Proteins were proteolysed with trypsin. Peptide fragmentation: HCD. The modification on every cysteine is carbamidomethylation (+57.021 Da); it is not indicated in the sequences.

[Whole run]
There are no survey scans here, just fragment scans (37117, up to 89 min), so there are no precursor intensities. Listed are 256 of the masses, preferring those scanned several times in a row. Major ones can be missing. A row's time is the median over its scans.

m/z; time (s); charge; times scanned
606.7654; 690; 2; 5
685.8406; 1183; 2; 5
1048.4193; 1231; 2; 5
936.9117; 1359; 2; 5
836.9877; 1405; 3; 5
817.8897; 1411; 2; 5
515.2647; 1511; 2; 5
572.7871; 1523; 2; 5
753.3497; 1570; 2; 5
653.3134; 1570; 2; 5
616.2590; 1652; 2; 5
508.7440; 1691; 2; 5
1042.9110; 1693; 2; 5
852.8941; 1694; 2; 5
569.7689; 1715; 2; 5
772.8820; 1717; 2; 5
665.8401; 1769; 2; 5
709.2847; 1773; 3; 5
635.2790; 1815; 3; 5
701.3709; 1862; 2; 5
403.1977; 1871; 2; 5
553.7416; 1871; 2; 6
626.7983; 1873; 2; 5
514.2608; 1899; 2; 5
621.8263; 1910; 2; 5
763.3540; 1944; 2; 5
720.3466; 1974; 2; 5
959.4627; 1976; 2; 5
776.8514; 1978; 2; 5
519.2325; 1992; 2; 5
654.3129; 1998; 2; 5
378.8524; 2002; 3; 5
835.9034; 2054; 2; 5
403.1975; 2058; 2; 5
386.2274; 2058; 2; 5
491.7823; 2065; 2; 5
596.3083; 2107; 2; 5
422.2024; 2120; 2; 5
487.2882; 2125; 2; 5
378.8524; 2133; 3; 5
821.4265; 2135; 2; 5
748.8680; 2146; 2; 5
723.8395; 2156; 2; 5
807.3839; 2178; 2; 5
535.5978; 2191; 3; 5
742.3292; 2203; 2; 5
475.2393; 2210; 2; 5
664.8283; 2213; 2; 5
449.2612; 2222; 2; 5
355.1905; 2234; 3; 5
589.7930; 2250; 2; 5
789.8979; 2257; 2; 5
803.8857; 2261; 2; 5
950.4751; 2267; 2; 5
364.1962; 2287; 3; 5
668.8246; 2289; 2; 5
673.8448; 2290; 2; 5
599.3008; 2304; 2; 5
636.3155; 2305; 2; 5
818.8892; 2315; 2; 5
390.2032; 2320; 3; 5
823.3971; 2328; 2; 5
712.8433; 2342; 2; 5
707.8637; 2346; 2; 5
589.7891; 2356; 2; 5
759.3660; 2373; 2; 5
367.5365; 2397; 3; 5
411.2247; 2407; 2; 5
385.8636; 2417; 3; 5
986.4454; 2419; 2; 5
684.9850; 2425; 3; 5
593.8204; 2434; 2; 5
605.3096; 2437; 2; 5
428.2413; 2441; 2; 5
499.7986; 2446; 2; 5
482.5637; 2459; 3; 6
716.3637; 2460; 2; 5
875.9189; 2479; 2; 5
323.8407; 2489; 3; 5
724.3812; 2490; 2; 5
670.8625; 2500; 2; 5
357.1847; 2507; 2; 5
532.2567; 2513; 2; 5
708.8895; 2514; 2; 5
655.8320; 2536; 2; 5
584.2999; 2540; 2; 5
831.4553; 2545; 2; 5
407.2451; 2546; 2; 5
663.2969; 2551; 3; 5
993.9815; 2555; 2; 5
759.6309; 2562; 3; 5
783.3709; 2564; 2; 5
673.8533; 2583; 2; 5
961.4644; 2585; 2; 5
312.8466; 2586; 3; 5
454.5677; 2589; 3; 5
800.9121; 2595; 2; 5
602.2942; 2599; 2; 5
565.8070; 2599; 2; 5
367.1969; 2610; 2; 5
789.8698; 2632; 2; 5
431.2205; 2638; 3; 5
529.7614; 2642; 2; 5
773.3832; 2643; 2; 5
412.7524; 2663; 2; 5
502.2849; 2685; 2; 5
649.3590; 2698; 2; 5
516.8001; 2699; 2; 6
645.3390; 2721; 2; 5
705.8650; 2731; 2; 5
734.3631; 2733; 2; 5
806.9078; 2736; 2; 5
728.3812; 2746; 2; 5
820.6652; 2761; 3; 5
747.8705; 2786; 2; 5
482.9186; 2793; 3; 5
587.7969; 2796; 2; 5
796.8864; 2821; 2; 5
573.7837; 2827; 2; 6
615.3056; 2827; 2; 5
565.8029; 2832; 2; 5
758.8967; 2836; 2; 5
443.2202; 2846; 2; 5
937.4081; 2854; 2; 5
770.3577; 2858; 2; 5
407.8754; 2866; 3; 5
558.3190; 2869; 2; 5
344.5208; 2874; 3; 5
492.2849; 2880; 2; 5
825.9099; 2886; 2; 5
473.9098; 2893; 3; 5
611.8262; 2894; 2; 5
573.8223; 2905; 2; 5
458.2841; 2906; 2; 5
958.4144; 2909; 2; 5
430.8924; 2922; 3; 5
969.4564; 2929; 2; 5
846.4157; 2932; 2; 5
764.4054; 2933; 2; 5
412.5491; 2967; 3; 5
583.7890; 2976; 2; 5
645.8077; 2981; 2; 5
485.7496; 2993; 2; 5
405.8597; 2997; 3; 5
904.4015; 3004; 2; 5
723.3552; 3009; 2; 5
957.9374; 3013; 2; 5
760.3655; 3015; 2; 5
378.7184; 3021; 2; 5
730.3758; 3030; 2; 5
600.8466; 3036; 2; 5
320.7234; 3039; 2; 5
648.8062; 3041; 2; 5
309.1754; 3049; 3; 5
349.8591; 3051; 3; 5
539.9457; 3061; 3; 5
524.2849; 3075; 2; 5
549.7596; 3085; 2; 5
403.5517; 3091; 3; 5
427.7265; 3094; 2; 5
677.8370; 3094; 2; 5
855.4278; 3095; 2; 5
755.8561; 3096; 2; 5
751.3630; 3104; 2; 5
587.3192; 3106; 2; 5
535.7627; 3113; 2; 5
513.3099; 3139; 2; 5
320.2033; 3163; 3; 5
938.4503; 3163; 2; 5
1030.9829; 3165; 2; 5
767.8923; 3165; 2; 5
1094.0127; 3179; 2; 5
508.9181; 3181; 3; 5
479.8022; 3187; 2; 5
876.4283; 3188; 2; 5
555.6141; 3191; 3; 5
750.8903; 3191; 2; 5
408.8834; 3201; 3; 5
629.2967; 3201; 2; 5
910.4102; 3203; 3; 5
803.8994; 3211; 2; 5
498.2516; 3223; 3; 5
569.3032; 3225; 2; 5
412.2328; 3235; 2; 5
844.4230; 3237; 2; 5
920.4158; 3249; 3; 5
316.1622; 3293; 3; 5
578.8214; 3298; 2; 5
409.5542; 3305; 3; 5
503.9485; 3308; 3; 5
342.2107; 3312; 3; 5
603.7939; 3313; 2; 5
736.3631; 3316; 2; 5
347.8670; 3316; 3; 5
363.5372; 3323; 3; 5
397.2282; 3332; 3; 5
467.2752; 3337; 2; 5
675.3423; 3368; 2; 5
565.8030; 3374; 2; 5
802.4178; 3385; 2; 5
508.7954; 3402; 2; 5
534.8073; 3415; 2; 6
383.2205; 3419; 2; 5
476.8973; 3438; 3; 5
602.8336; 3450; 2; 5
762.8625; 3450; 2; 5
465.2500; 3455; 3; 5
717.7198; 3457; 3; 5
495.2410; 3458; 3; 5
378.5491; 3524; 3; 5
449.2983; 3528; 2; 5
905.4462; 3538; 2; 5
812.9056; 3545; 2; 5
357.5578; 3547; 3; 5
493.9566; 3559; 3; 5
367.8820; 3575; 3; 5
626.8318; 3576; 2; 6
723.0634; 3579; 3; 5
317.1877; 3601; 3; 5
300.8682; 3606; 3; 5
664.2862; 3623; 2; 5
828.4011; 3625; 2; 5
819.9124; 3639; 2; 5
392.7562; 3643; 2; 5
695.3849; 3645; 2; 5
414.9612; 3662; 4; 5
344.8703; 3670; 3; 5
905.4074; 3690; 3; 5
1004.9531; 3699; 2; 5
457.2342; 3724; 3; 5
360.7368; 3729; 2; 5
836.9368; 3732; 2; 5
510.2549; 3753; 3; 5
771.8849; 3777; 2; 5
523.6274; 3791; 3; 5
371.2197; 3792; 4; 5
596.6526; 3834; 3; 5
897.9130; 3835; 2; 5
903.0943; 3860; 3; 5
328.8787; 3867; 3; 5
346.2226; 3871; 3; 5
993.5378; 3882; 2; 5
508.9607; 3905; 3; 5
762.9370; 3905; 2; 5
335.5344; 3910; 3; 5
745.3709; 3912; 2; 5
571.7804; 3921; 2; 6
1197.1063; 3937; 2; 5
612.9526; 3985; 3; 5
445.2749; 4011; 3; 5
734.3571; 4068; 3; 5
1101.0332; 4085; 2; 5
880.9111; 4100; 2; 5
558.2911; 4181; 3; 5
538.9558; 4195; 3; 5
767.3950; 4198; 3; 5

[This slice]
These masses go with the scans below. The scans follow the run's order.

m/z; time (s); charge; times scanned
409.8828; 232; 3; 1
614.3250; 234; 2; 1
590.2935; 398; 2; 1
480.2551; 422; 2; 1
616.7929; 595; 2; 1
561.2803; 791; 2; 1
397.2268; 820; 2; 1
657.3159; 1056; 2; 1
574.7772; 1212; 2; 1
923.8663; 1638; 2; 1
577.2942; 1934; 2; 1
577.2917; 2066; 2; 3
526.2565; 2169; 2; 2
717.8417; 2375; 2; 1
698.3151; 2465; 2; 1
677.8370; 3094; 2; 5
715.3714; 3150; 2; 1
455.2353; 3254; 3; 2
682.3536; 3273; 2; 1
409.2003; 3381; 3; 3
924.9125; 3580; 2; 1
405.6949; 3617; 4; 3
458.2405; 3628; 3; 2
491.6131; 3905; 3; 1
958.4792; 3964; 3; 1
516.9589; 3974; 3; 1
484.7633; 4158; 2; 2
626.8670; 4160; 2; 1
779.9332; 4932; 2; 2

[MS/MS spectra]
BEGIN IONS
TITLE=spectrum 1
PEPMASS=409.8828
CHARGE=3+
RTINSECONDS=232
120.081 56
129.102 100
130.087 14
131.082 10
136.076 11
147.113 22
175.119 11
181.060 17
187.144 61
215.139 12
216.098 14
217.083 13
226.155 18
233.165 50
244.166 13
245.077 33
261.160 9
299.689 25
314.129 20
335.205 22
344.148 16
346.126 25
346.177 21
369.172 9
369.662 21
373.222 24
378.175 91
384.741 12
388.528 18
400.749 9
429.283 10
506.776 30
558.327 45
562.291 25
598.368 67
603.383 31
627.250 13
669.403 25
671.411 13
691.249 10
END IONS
Interpretation: SQDEVAPKPTR
Estimated probability: 99%
Ions assigned: y1 at 175.119, b2 at 216.098, y5^2 at 299.689, y6^2 at 335.205, int(DEV) at 344.148, y3 at 373.222, y7^2 at 384.741, y9^2 at 506.776, y10-NH3^2 at 562.291, y5 at 598.368, y6 at 669.403

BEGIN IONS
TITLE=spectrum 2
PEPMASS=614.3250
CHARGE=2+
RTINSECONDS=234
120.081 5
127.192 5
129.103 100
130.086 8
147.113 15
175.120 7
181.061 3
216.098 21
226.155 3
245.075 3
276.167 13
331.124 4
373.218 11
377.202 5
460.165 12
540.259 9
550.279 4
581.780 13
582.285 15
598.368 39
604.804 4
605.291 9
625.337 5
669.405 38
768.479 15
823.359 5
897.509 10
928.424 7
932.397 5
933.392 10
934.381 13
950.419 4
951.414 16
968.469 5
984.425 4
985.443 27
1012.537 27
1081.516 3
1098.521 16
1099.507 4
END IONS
Same neutral mass as scan 1, at another charge and at about the same time. The peaks in common include scan 1's b2, y1, y3, y5 and y6.
Interpretation: SQDEVAPKPTR
Estimated probability: 90%
Ions assigned: y1 at 175.120, b2 at 216.098, y2 at 276.167, b3 at 331.124, y3 at 373.218, b4 at 460.165, y5 at 598.368, y6 at 669.405, y7 at 768.479, y8 at 897.509, y9 at 1012.537

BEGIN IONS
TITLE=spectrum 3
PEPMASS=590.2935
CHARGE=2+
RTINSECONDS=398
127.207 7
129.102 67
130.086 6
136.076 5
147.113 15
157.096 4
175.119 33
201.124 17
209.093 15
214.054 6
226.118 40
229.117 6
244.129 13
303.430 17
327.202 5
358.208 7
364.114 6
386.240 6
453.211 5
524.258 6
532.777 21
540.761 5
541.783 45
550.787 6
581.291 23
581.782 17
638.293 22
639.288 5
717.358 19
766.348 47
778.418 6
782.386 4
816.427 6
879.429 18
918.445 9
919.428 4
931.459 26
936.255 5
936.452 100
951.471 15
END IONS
Interpretation: DKGIQNAYDR
Estimated probability: 99%
Ions assigned: immonium Y at 136.076, y1 at 175.119, b2-H2O at 226.118, b2 at 244.129, y3 at 453.211, y9-NH3^2 at 524.258, y9^2 at 532.777, parent-H2O^2 at 581.291, parent-NH3^2 at 581.782, y5 at 638.293, y6 at 766.348, y7 at 879.429, y8-H2O at 918.445, y8-NH3 at 919.428, y8 at 936.452

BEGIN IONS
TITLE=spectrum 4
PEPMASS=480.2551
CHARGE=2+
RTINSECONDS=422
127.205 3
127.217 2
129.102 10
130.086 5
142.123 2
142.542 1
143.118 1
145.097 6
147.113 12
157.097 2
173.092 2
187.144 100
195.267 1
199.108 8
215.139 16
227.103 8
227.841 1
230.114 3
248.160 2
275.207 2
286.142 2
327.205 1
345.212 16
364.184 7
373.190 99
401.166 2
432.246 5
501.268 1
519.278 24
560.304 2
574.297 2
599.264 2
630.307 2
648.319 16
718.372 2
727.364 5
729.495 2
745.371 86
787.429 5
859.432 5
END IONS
Interpretation: TIPESSPTK
Estimated probability: 99%
Ions assigned: y1-H2O at 129.102, y1-NH3 at 130.086, y1 at 147.113, a2 at 187.144, int(PT) at 199.108, b2 at 215.139, int(PE) at 227.103, y2 at 248.160, int(SPT) at 286.142, y3-H2O at 327.205, y3 at 345.212, y7-H2O^2 at 364.184, y7^2 at 373.190, int(PESS) at 401.166, y4 at 432.246, y5-H2O at 501.268, y5 at 519.278, int(PESSPT) at 599.264, y6-H2O at 630.307, y6 at 648.319, y7-H2O at 727.364, y7 at 745.371

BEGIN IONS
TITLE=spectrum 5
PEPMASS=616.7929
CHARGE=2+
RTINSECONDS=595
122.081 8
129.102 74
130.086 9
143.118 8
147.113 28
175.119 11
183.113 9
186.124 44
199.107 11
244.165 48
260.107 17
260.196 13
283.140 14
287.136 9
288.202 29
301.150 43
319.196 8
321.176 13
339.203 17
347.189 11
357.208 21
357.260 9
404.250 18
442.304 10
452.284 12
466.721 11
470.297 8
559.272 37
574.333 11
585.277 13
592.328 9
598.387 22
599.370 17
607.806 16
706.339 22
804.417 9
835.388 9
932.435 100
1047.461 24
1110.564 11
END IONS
Interpretation: GKDPEFPDAEK
Estimated probability: 99%
Ions assigned: y1-H2O at 129.102, y1-NH3 at 130.086, y1 at 147.113, b2 at 186.124, b3-H2O at 283.140, b3 at 301.150, y3 at 347.189, y8^2 at 466.721, y5 at 559.272, y6 at 706.339, y7 at 835.388, y8 at 932.435, y9 at 1047.461

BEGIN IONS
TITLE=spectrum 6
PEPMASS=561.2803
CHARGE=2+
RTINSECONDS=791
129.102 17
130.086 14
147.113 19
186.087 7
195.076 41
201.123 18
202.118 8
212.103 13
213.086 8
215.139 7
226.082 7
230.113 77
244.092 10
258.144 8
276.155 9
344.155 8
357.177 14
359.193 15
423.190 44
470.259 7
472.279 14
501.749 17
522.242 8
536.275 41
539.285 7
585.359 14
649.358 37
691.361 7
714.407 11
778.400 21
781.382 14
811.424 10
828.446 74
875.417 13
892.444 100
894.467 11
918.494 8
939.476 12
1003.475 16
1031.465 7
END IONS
Interpretation: TQNELLM[Oxidation]EK
Estimated probability: 99%
Ions assigned: y1-H2O at 129.102, y1-NH3 at 130.086, y1 at 147.113, a2 at 202.118, b2-H2O at 212.103, b2-NH3 at 213.086, int(NE-H2O) at 226.082, b2 at 230.113, int(NE) at 244.092, y2-H2O at 258.144, y2 at 276.155, b3 at 344.155, int(NEL) at 357.177, y3-CH4SO at 359.193, y3 at 423.190, int(NELL) at 470.259, y4-CH4SO at 472.279, y8-H2O^2 at 501.749, y4 at 536.275, y5-CH4SO at 585.359, y5 at 649.358, y6-CH4SO at 714.407, y6 at 778.400, y7-CH4SO at 828.446, y7-NH3 at 875.417, y7 at 892.444, y8-NH3 at 1003.475

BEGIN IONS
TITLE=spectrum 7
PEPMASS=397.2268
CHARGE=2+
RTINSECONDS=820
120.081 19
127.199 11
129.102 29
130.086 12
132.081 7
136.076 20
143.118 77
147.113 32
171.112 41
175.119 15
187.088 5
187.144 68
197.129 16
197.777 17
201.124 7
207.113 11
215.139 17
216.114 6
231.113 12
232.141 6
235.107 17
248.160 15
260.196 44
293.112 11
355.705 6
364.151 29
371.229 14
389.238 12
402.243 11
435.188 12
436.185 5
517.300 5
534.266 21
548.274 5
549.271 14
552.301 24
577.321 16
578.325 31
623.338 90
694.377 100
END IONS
Interpretation: VAAYELK
Estimated probability: 98%
Ions assigned: y1-H2O at 129.102, y1-NH3 at 130.086, immonium Y at 136.076, a2 at 143.118, y1 at 147.113, b2 at 171.112, int(AY-CO) at 207.113, int(AY) at 235.107, y2 at 260.196, int(YE) at 293.112, int(AYE) at 364.151, y3-H2O at 371.229, y3 at 389.238, int(AAYE) at 435.188, y4 at 552.301, y5 at 623.338, y6 at 694.377

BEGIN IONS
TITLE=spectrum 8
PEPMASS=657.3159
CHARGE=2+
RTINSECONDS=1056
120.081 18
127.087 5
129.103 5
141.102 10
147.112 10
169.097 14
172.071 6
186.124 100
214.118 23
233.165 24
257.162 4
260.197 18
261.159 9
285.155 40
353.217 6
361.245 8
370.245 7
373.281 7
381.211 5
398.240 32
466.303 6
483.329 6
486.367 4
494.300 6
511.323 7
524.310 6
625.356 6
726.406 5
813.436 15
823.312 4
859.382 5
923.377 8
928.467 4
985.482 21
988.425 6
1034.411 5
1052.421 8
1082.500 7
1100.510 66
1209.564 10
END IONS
Interpretation: NVDGDSTTYTIK
Estimated probability: 99%
Ions assigned: y1-H2O at 129.103, y1 at 147.112, a2 at 186.124, b2 at 214.118, y2 at 260.197, y3 at 361.245, y4 at 524.310, y5 at 625.356, y6 at 726.406, y7 at 813.436, y8 at 928.467, y9 at 985.482, y10-H2O at 1082.500, y10 at 1100.510

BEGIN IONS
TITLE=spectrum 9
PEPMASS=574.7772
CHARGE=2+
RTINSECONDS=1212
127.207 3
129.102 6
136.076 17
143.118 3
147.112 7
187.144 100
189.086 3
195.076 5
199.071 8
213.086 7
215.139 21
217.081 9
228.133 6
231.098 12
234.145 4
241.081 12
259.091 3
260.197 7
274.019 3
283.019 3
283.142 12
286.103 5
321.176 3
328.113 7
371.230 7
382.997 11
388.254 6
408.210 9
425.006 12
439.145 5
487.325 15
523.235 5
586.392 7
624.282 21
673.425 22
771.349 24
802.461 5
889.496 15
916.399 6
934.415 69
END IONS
Interpretation: TIYFTDSSSK
Estimated probability: 99%
Ions assigned: y1-H2O at 129.102, immonium Y at 136.076, y1 at 147.112, a2 at 187.144, int(TD-CO) at 189.086, int(TD-H2O) at 199.071, b2 at 215.139, int(TD) at 217.081, y2 at 234.145, y3 at 321.176, y4 at 408.210, y5 at 523.235, y6 at 624.282, y7 at 771.349, y8-H2O at 916.399, y8 at 934.415

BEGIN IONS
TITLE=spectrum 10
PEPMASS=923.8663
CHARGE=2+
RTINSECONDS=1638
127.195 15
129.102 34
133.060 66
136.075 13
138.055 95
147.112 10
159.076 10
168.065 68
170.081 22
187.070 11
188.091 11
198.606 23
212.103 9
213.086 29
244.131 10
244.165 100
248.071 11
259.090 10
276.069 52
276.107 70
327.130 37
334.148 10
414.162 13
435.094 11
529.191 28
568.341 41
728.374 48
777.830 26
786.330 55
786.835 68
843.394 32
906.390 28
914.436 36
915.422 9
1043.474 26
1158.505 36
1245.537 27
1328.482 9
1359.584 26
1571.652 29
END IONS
Interpretation: DCPDNSDEADCPNLPK
Estimated probability: 99%
Ions assigned: y1-H2O at 129.102, y1 at 147.112, int(AD-CO) at 159.076, int(AD) at 187.070, int(PN) at 212.103, int(PD) at 213.086, y2 at 244.165, a2 at 248.071, b2 at 276.069, int(PDN) at 327.130, int(PDNS) at 414.162, y5 at 568.341, y6 at 728.374, y14-NH3^2 at 777.830, y14^2 at 786.330, y14^2 M+1 at 786.835, y7 at 843.394, y8 at 914.436, y9 at 1043.474, y10 at 1158.505, y11 at 1245.537, y12 at 1359.584, y14 at 1571.652

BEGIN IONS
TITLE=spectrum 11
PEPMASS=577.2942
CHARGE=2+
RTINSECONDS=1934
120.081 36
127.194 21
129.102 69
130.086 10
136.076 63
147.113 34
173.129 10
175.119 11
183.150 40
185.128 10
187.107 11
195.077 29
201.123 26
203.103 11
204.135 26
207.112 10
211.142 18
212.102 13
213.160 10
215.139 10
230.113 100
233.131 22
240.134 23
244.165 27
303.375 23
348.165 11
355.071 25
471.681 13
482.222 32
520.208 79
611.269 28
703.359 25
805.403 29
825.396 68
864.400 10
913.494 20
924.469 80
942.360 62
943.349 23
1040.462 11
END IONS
Interpretation: TQVTIEYDGK
Estimated probability: 99%
Ions assigned: y1-H2O at 129.102, y1-NH3 at 130.086, immonium Y at 136.076, y1 at 147.113, y2-NH3 at 187.107, y2 at 204.135, b2-H2O at 212.102, b2 at 230.113, y4 at 482.222, y5 at 611.269, y7 at 825.396, y8 at 924.469

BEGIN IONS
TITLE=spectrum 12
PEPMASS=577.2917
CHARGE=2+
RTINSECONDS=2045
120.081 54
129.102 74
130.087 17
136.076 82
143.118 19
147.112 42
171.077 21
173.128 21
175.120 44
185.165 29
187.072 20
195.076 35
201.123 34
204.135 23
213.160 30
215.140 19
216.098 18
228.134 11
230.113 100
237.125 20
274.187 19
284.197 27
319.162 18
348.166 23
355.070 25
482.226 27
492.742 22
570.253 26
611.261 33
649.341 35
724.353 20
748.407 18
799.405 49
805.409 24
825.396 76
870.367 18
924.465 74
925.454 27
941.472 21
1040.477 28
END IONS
The same precursor as scan 11, but 2 min later. The peaks in common include scan 11's b2, y1, y2, y4, y5, y7 and y8.
Interpretation: TQVTIEYDGK
Estimated probability: 99%
Ions assigned: y1-H2O at 129.102, y1-NH3 at 130.087, immonium Y at 136.076, y1 at 147.112, y2 at 204.135, b2 at 230.113, y3 at 319.162, y4 at 482.226, y5 at 611.261, y6 at 724.353, y7 at 825.396, y8 at 924.465

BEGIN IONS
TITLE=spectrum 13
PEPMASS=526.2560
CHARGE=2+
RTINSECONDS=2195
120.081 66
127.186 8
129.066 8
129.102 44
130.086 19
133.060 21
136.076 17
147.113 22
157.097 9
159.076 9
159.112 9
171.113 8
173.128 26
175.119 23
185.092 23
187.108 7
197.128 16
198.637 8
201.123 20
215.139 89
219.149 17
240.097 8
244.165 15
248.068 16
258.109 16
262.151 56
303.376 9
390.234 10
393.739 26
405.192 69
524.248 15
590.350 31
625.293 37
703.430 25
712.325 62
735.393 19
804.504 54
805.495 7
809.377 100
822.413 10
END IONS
Interpretation: EIPSTFDSR
Estimated probability: 99%
Ions assigned: immonium F at 120.081, int(PS-CO) at 157.097, y1 at 175.119, int(PS) at 185.092, a2 at 215.139, y2 at 262.151, y7^2 at 405.192, y4 at 524.248, y5 at 625.293, y6 at 712.325, y7 at 809.377

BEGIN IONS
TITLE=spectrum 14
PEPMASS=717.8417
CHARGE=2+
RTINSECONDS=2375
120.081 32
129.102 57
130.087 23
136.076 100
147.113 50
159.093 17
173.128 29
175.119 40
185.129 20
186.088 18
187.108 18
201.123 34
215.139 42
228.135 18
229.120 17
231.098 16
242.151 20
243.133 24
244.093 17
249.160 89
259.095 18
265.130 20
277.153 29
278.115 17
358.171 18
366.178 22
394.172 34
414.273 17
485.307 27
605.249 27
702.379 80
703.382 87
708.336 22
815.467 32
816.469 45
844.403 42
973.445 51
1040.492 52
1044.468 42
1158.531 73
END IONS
Interpretation: LYNAEDEDAGPLK
Estimated probability: 99%
Ions assigned: y1-H2O at 129.102, y1-NH3 at 130.087, immonium Y at 136.076, y1 at 147.113, int(DAG) at 244.093, a2 at 249.160, b2 at 277.153, y4 at 414.273, y5 at 485.307, y8 at 844.403, y9 at 973.445, y10 at 1044.468, y11 at 1158.531

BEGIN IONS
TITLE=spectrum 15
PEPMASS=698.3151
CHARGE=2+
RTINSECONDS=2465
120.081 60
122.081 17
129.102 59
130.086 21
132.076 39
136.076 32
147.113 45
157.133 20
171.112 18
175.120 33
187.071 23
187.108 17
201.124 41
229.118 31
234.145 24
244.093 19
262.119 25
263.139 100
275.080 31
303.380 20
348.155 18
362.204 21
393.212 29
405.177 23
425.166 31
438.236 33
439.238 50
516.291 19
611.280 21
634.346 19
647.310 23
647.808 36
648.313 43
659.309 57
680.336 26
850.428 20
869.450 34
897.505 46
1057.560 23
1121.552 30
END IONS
Interpretation: NCGDVM[Oxidation]DLIQSK
Estimated probability: 90%
Ions assigned: y1-H2O at 129.102, y1-NH3 at 130.086, y1 at 147.113, y2 at 234.145, b2 at 275.080, y3 at 362.204, y7 at 850.428, y10-CH4SO at 1057.560, y10 at 1121.552

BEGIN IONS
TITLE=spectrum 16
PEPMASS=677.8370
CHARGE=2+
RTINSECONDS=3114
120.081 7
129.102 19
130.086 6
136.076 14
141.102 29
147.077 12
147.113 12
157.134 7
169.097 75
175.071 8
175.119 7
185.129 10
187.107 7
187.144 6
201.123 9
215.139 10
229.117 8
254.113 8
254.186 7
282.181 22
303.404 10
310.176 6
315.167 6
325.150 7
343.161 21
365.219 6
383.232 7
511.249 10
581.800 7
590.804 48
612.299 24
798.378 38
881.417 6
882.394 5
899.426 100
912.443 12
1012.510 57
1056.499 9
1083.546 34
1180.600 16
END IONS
Interpretation: SSPAITWTNSYK
Estimated probability: 99%
Ions assigned: y1-H2O at 129.102, y1-NH3 at 130.086, immonium Y at 136.076, int(PA-CO) at 141.102, a2 at 147.077, y1 at 147.113, int(AI-CO) at 157.134, int(PA) at 169.097, b2 at 175.071, int(AI) at 185.129, int(IT-CO) at 187.144, int(IT) at 215.139, b3-H2O at 254.113, int(PAI) at 282.181, y2 at 310.176, a4 at 315.167, b4-H2O at 325.150, b4 at 343.161, int(PAIT) at 383.232, y4 at 511.249, y10-H2O^2 at 581.800, y10^2 at 590.804, y5 at 612.299, y6 at 798.378, y7-H2O at 881.417, y7-NH3 at 882.394, y7 at 899.426, y8 at 1012.510, y9 at 1083.546, y10 at 1180.600

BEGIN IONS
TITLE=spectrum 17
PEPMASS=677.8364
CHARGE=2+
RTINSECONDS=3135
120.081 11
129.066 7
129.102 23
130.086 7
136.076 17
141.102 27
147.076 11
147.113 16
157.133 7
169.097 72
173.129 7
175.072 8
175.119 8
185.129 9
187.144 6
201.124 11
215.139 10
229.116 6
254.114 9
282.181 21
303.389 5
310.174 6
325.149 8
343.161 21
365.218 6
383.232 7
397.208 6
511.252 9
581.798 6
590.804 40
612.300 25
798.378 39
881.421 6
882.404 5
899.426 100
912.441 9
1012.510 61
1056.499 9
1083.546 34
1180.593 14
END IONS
The same precursor as scan 16 and at about the same time. Recurring here: scan 16's y4, y5, y6, y7, y8, y9, y10 and y10^2.
Interpretation: SSPAITWTNSYK
Estimated probability: 99%
Ions assigned: y1-H2O at 129.102, y1-NH3 at 130.086, immonium Y at 136.076, int(PA-CO) at 141.102, a2 at 147.076, y1 at 147.113, int(AI-CO) at 157.133, int(PA) at 169.097, b2 at 175.072, int(AI) at 185.129, int(IT-CO) at 187.144, int(IT) at 215.139, b3-H2O at 254.114, int(PAI) at 282.181, y2 at 310.174, b4-H2O at 325.149, b4 at 343.161, int(PAIT) at 383.232, y3 at 397.208, y4 at 511.252, y10-H2O^2 at 581.798, y10^2 at 590.804, y5 at 612.300, y6 at 798.378, y7-H2O at 881.421, y7-NH3 at 882.404, y7 at 899.426, y8 at 1012.510, y9 at 1083.546, y10 at 1180.593

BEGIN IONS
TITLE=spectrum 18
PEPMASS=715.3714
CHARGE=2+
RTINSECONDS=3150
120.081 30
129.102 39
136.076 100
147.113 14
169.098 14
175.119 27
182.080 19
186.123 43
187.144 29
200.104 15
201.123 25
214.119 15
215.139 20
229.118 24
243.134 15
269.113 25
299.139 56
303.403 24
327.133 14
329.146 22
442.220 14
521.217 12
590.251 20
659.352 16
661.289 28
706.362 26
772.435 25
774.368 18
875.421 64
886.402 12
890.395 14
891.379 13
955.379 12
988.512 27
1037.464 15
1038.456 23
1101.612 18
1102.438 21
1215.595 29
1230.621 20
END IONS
Interpretation: QAELITIAGDENR
Estimated probability: 99%
Ions assigned: y1 at 175.119, b2 at 200.104, b3 at 329.146, y5 at 590.251, y6 at 661.289, parent-H2O^2 at 706.362, y7 at 774.368, y8 at 875.421, y9 at 988.512, y11 at 1230.621

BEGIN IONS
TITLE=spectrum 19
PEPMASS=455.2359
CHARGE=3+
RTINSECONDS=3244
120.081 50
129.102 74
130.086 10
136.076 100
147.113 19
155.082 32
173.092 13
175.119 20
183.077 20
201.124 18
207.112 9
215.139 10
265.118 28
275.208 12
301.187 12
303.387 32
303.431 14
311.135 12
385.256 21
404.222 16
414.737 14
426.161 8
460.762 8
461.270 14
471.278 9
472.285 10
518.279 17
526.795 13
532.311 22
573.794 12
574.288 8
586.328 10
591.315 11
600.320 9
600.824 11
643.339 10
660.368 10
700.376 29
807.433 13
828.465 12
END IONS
Interpretation: EAQDLFQAGEKK
Estimated probability: 99%
Ions assigned: immonium F at 120.081, y1-H2O at 129.102, y1-NH3 at 130.086, y1 at 147.113, a2 at 173.092, b2-H2O at 183.077, y2 at 275.208, b3-H2O at 311.135, y7^2 at 404.222, b4-H2O at 426.161, y8^2 at 460.762, y4 at 461.270, y9^2 at 518.279, y5 at 532.311, y10-NH3^2 at 573.794, y6-NH3 at 643.339, y6 at 660.368, y7 at 807.433

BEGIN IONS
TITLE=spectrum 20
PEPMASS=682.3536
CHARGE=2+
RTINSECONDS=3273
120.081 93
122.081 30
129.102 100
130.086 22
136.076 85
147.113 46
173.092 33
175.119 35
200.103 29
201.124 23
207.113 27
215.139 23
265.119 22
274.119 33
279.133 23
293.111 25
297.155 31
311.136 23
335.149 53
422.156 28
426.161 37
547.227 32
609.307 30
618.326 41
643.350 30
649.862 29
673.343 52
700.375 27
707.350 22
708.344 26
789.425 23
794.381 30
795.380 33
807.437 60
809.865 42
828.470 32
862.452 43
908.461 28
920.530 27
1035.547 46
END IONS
Interpretation: EAQDLFQAGEKK
Estimated probability: 90%
Ions assigned: immonium F at 120.081, y1-H2O at 129.102, y1-NH3 at 130.086, y1 at 147.113, a2 at 173.092, b3-H2O at 311.136, b4-H2O at 426.161, y11-NH3^2 at 609.307, y6-NH3 at 643.350, parent-H2O^2 at 673.343, y7-H2O at 789.425, y7 at 807.437, y8 at 920.530, y9 at 1035.547

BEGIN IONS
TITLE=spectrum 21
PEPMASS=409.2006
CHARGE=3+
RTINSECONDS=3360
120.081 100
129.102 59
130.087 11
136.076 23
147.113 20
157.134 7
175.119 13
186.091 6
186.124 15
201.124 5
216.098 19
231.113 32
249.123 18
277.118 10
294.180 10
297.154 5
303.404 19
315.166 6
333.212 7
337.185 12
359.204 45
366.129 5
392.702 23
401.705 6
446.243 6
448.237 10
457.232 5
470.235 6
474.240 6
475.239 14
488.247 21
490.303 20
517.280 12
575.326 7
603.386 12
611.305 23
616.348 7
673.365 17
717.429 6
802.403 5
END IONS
Interpretation: no peptide assigned

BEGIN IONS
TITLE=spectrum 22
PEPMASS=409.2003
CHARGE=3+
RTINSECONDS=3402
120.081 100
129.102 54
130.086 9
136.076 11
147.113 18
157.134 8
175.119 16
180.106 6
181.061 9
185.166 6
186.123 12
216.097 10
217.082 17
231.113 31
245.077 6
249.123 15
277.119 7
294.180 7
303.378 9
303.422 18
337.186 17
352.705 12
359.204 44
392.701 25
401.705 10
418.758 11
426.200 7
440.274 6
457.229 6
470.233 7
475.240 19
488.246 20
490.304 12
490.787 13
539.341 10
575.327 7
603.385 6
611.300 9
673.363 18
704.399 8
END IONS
Interpretation: no confident match

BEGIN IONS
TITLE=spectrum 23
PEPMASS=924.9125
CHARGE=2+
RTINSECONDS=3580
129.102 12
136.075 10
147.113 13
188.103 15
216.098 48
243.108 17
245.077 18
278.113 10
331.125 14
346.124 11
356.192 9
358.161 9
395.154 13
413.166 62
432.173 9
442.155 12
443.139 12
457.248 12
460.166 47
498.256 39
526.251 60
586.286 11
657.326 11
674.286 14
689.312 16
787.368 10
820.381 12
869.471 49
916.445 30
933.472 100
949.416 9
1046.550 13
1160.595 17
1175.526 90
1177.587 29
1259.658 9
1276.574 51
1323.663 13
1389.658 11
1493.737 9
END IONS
Interpretation: NTDEITPEEYAEFYK
Estimated probability: 99%
Ions assigned: y1-H2O at 129.102, immonium Y at 136.075, y1 at 147.113, a2 at 188.103, b2 at 216.098, b3 at 331.125, int(TDE) at 346.124, int(DEI) at 358.161, a4 at 432.173, b4-H2O at 442.155, b4-NH3 at 443.139, y3 at 457.248, b4 at 460.166, y4 at 586.286, y5 at 657.326, y6 at 820.381, y9 at 1175.526, y10 at 1276.574, y11 at 1389.658

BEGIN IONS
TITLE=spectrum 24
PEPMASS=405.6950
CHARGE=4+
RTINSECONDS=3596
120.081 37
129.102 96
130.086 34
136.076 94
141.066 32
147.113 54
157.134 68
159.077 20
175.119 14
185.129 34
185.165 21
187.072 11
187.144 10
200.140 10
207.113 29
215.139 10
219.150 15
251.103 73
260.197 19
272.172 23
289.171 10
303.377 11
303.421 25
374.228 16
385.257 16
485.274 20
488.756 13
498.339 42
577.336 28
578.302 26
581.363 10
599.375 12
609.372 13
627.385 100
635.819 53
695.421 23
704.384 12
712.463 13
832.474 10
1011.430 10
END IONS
Interpretation: ADYDGEHKSEDIIK
Estimated probability: 99%
Ions assigned: y1-H2O at 129.102, y1-NH3 at 130.086, immonium Y at 136.076, y1 at 147.113, a2 at 159.077, b2 at 187.072, y3^2 at 187.144, y2 at 260.197, y8^2 at 485.274, y10^2 at 578.302, y11^2 at 635.819, y6 at 704.384, y7 at 832.474

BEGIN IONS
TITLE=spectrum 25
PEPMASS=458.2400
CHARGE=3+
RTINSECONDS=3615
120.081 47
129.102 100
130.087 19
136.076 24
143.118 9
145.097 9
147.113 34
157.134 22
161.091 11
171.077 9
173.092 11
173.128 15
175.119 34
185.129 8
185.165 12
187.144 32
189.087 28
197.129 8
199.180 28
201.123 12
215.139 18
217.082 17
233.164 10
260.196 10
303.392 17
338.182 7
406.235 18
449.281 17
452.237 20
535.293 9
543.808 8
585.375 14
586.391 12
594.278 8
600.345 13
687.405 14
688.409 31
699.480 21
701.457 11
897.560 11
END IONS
Interpretation: KEGCSEILNPPK via the M+1 peak
Estimated probability: 50%
Other candidates: KGYTESATSTSIK (prob. 10%); something unlisted (prob. 40%)
Different peptides fit this precursor.
Ions assigned, assuming the first: y1-H2O at 129.102, y1-NH3 at 130.087, y1 at 147.113

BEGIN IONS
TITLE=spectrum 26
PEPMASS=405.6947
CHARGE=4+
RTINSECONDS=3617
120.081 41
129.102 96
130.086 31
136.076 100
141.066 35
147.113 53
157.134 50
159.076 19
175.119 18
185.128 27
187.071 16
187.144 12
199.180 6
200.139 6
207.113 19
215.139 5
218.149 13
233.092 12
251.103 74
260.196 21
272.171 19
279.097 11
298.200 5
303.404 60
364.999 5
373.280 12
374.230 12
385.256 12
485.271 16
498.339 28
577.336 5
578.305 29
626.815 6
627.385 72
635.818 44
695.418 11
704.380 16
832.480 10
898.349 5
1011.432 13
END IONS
The same precursor as scan 24 and at about the same time. The peaks in common include scan 24's y1, y2, y3^2, y6, y7, y8^2, y10^2 and y11^2.
Interpretation: ADYDGEHKSEDIIK
Estimated probability: 99%
Ions assigned: y1-H2O at 129.102, y1-NH3 at 130.086, immonium Y at 136.076, y1 at 147.113, a2 at 159.076, b2 at 187.071, y3^2 at 187.144, y2 at 260.196, y3 at 373.280, y8^2 at 485.271, y10^2 at 578.305, y11-H2O^2 at 626.815, y11^2 at 635.818, y6 at 704.380, y7 at 832.480

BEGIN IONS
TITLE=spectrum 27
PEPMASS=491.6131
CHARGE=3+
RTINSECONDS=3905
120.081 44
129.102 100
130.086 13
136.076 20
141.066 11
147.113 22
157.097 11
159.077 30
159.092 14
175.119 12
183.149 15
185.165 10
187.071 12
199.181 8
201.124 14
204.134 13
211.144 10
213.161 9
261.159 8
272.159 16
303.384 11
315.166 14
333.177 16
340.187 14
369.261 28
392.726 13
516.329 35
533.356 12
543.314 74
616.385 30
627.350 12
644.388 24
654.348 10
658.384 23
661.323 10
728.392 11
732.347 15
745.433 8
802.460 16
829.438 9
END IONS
Interpretation: RLVFQTGQPIEGK
Estimated probability: 99%
Ions assigned: immonium F at 120.081, y1-H2O at 129.102, y1-NH3 at 130.086, int(TG-H2O) at 141.066, y1 at 147.113, int(TG) at 159.077, int(PI-CO) at 183.149, int(LV-CO) at 185.165, int(EG) at 187.071, y2 at 204.134, int(PI) at 211.144, int(LV) at 213.161, y5^2 at 272.159, y3-H2O at 315.166, y3 at 333.177, int(PIE) at 340.187, b3 at 369.261, b7-H2O^2 at 392.726, b4 at 516.329, y5 at 543.314, b5 at 644.388, y6-NH3 at 654.348, y7 at 728.392, b6 at 745.433, b7 at 802.460, y8 at 829.438

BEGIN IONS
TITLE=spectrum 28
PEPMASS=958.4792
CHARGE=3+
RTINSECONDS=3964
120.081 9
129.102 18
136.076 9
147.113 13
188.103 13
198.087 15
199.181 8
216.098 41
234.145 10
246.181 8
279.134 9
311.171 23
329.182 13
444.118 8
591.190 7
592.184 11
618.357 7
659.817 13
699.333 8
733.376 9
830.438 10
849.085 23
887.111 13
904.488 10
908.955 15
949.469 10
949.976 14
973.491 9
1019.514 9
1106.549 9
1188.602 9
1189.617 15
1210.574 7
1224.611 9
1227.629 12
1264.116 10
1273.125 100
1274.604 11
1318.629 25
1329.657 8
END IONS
Interpretation: NTLPSSETVKQELQPDEFPDRSEVK
Estimated probability: 90%
Ions assigned: immonium F at 120.081, y1-H2O at 129.102, y1 at 147.113, a2 at 188.103, b2-H2O at 198.087, b2 at 216.098, y2 at 246.181, b3-H2O at 311.171, b3 at 329.182, y5 at 618.357, y11^2 at 659.817, y7 at 830.438, y22^3 at 849.085, y9 at 1106.549, y22-H2O^2 at 1264.116, y22^2 at 1273.125, y11 at 1318.629, y23^2 at 1329.657

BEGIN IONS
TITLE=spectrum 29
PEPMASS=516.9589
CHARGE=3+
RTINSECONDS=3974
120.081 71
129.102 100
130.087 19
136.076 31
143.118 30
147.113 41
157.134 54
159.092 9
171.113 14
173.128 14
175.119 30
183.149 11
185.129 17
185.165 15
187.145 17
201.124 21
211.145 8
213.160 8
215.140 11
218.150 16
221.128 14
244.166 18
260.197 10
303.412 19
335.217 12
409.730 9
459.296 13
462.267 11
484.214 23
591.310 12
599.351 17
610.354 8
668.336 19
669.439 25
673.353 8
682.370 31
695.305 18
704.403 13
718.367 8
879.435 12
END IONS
Interpretation: AIPRDDPNPLAQLK via the M+1 peak
Estimated probability: 90%
Ions assigned: y1-H2O at 129.102, y1-NH3 at 130.087, y1 at 147.113, a2 at 157.134, b2 at 185.129, y2 at 260.197, y6^2 at 335.217, y4 at 459.296, int(PRDD) at 484.214, b6 at 668.336, y12^2 at 682.370, b8 at 879.435

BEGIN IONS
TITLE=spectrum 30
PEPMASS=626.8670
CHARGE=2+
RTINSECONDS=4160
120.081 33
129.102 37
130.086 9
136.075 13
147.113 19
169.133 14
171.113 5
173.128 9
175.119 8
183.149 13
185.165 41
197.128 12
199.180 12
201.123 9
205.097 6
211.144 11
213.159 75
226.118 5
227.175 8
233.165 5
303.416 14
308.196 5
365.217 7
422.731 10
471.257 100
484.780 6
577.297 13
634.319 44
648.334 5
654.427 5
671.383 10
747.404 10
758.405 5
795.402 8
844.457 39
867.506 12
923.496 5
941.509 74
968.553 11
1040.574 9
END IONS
Interpretation: IVVPPLPGDAFK
Estimated probability: 98%
Ions assigned: immonium F at 120.081, y1-H2O at 129.102, y1-NH3 at 130.086, y1 at 147.113, int(VP-CO) at 169.133, int(PL-CO) at 183.149, a2 at 185.165, int(VP) at 197.128, int(PL) at 211.144, b2 at 213.159, int(PPL) at 308.196, y3 at 365.217, y8^2 at 422.731, y9^2 at 471.257, int(PPLPGD) at 577.297, y6 at 634.319, y7 at 747.404, y8 at 844.457, y9-H2O at 923.496, y9 at 941.509, y10 at 1040.574

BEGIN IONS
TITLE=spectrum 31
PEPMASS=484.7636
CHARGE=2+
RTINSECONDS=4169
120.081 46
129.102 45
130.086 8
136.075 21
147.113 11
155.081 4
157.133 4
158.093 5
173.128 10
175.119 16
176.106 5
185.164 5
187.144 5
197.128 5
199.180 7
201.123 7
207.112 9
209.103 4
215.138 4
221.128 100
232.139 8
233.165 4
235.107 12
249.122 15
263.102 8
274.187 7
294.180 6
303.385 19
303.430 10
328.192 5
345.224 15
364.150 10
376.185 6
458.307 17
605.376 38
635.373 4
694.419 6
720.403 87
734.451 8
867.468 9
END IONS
Interpretation: TFDFILGR
Estimated probability: 99%
Ions assigned: immonium F at 120.081, y1-NH3 at 158.093, y1 at 175.119, a2 at 221.128, y2 at 232.139, int(FD-CO) at 235.107, b2 at 249.122, int(FD) at 263.102, y3 at 345.224, b3 at 364.150, int(DFI) at 376.185, y4 at 458.307, y5 at 605.376, y6 at 720.403, y7 at 867.468

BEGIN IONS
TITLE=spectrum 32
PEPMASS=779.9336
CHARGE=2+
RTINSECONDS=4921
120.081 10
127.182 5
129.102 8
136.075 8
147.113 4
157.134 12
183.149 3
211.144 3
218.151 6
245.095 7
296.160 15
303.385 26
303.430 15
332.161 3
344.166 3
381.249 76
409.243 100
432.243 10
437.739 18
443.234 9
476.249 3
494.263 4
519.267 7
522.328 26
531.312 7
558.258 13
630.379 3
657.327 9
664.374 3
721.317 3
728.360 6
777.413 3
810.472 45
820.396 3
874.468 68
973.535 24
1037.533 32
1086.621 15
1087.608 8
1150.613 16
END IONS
Interpretation: [Gln->pyro-Glu]-QLAILYPM[Oxidation]VVDVAK
Estimated probability: 99%
Ions assigned: y1-H2O at 129.102, immonium Y at 136.075, y1 at 147.113, y2 at 218.151, int(PM[Oxidation]) at 245.095, b3 at 296.160, int(PM[Oxidation]V) at 344.166, a4 at 381.249, b4 at 409.243, y4 at 432.243, y8^2 at 437.739, int(PM[Oxidation]VV) at 443.234, y9^2 at 519.267, b5 at 522.328, y5 at 531.312, int(PM[Oxidation]VVD) at 558.258, y6 at 630.379, int(PM[Oxidation]VVDV) at 657.327, y7 at 777.413, y8-CH4SO at 810.472, y8 at 874.468, y9-CH4SO at 973.535, y9 at 1037.533, y10-CH4SO at 1086.621, y10 at 1150.613

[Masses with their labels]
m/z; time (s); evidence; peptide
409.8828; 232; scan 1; SQDEVAPKPTR
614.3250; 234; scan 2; SQDEVAPKPTR
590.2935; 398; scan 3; DKGIQNAYDR
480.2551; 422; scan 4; TIPESSPTK
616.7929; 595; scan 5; GKDPEFPDAEK
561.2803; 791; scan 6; TQNELLM[Oxidation]EK
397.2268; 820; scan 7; VAAYELK
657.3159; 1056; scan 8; NVDGDSTTYTIK
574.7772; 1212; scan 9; TIYFTDSSSK
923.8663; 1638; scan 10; DCPDNSDEADCPNLPK
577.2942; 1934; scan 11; TQVTIEYDGK
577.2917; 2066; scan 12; TQVTIEYDGK
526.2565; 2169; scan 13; EIPSTFDSR
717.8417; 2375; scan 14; LYNAEDEDAGPLK
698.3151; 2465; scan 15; NCGDVM[Oxidation]DLIQSK
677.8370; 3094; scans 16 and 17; SSPAITWTNSYK
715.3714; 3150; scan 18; QAELITIAGDENR
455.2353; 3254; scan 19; EAQDLFQAGEKK
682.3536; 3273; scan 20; EAQDLFQAGEKK
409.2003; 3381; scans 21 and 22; unlabelled
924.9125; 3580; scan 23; NTDEITPEEYAEFYK
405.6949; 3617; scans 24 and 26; ADYDGEHKSEDIIK
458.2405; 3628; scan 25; KEGCSEILNPPK via the M+1 peak (uncertain)
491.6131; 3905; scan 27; RLVFQTGQPIEGK
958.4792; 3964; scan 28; NTLPSSETVKQELQPDEFPDRSEVK
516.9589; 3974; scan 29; AIPRDDPNPLAQLK via the M+1 peak
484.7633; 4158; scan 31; TFDFILGR
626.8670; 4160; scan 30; IVVPPLPGDAFK
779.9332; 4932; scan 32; [Gln->pyro-Glu]-QLAILYPM[Oxidation]VVDVAK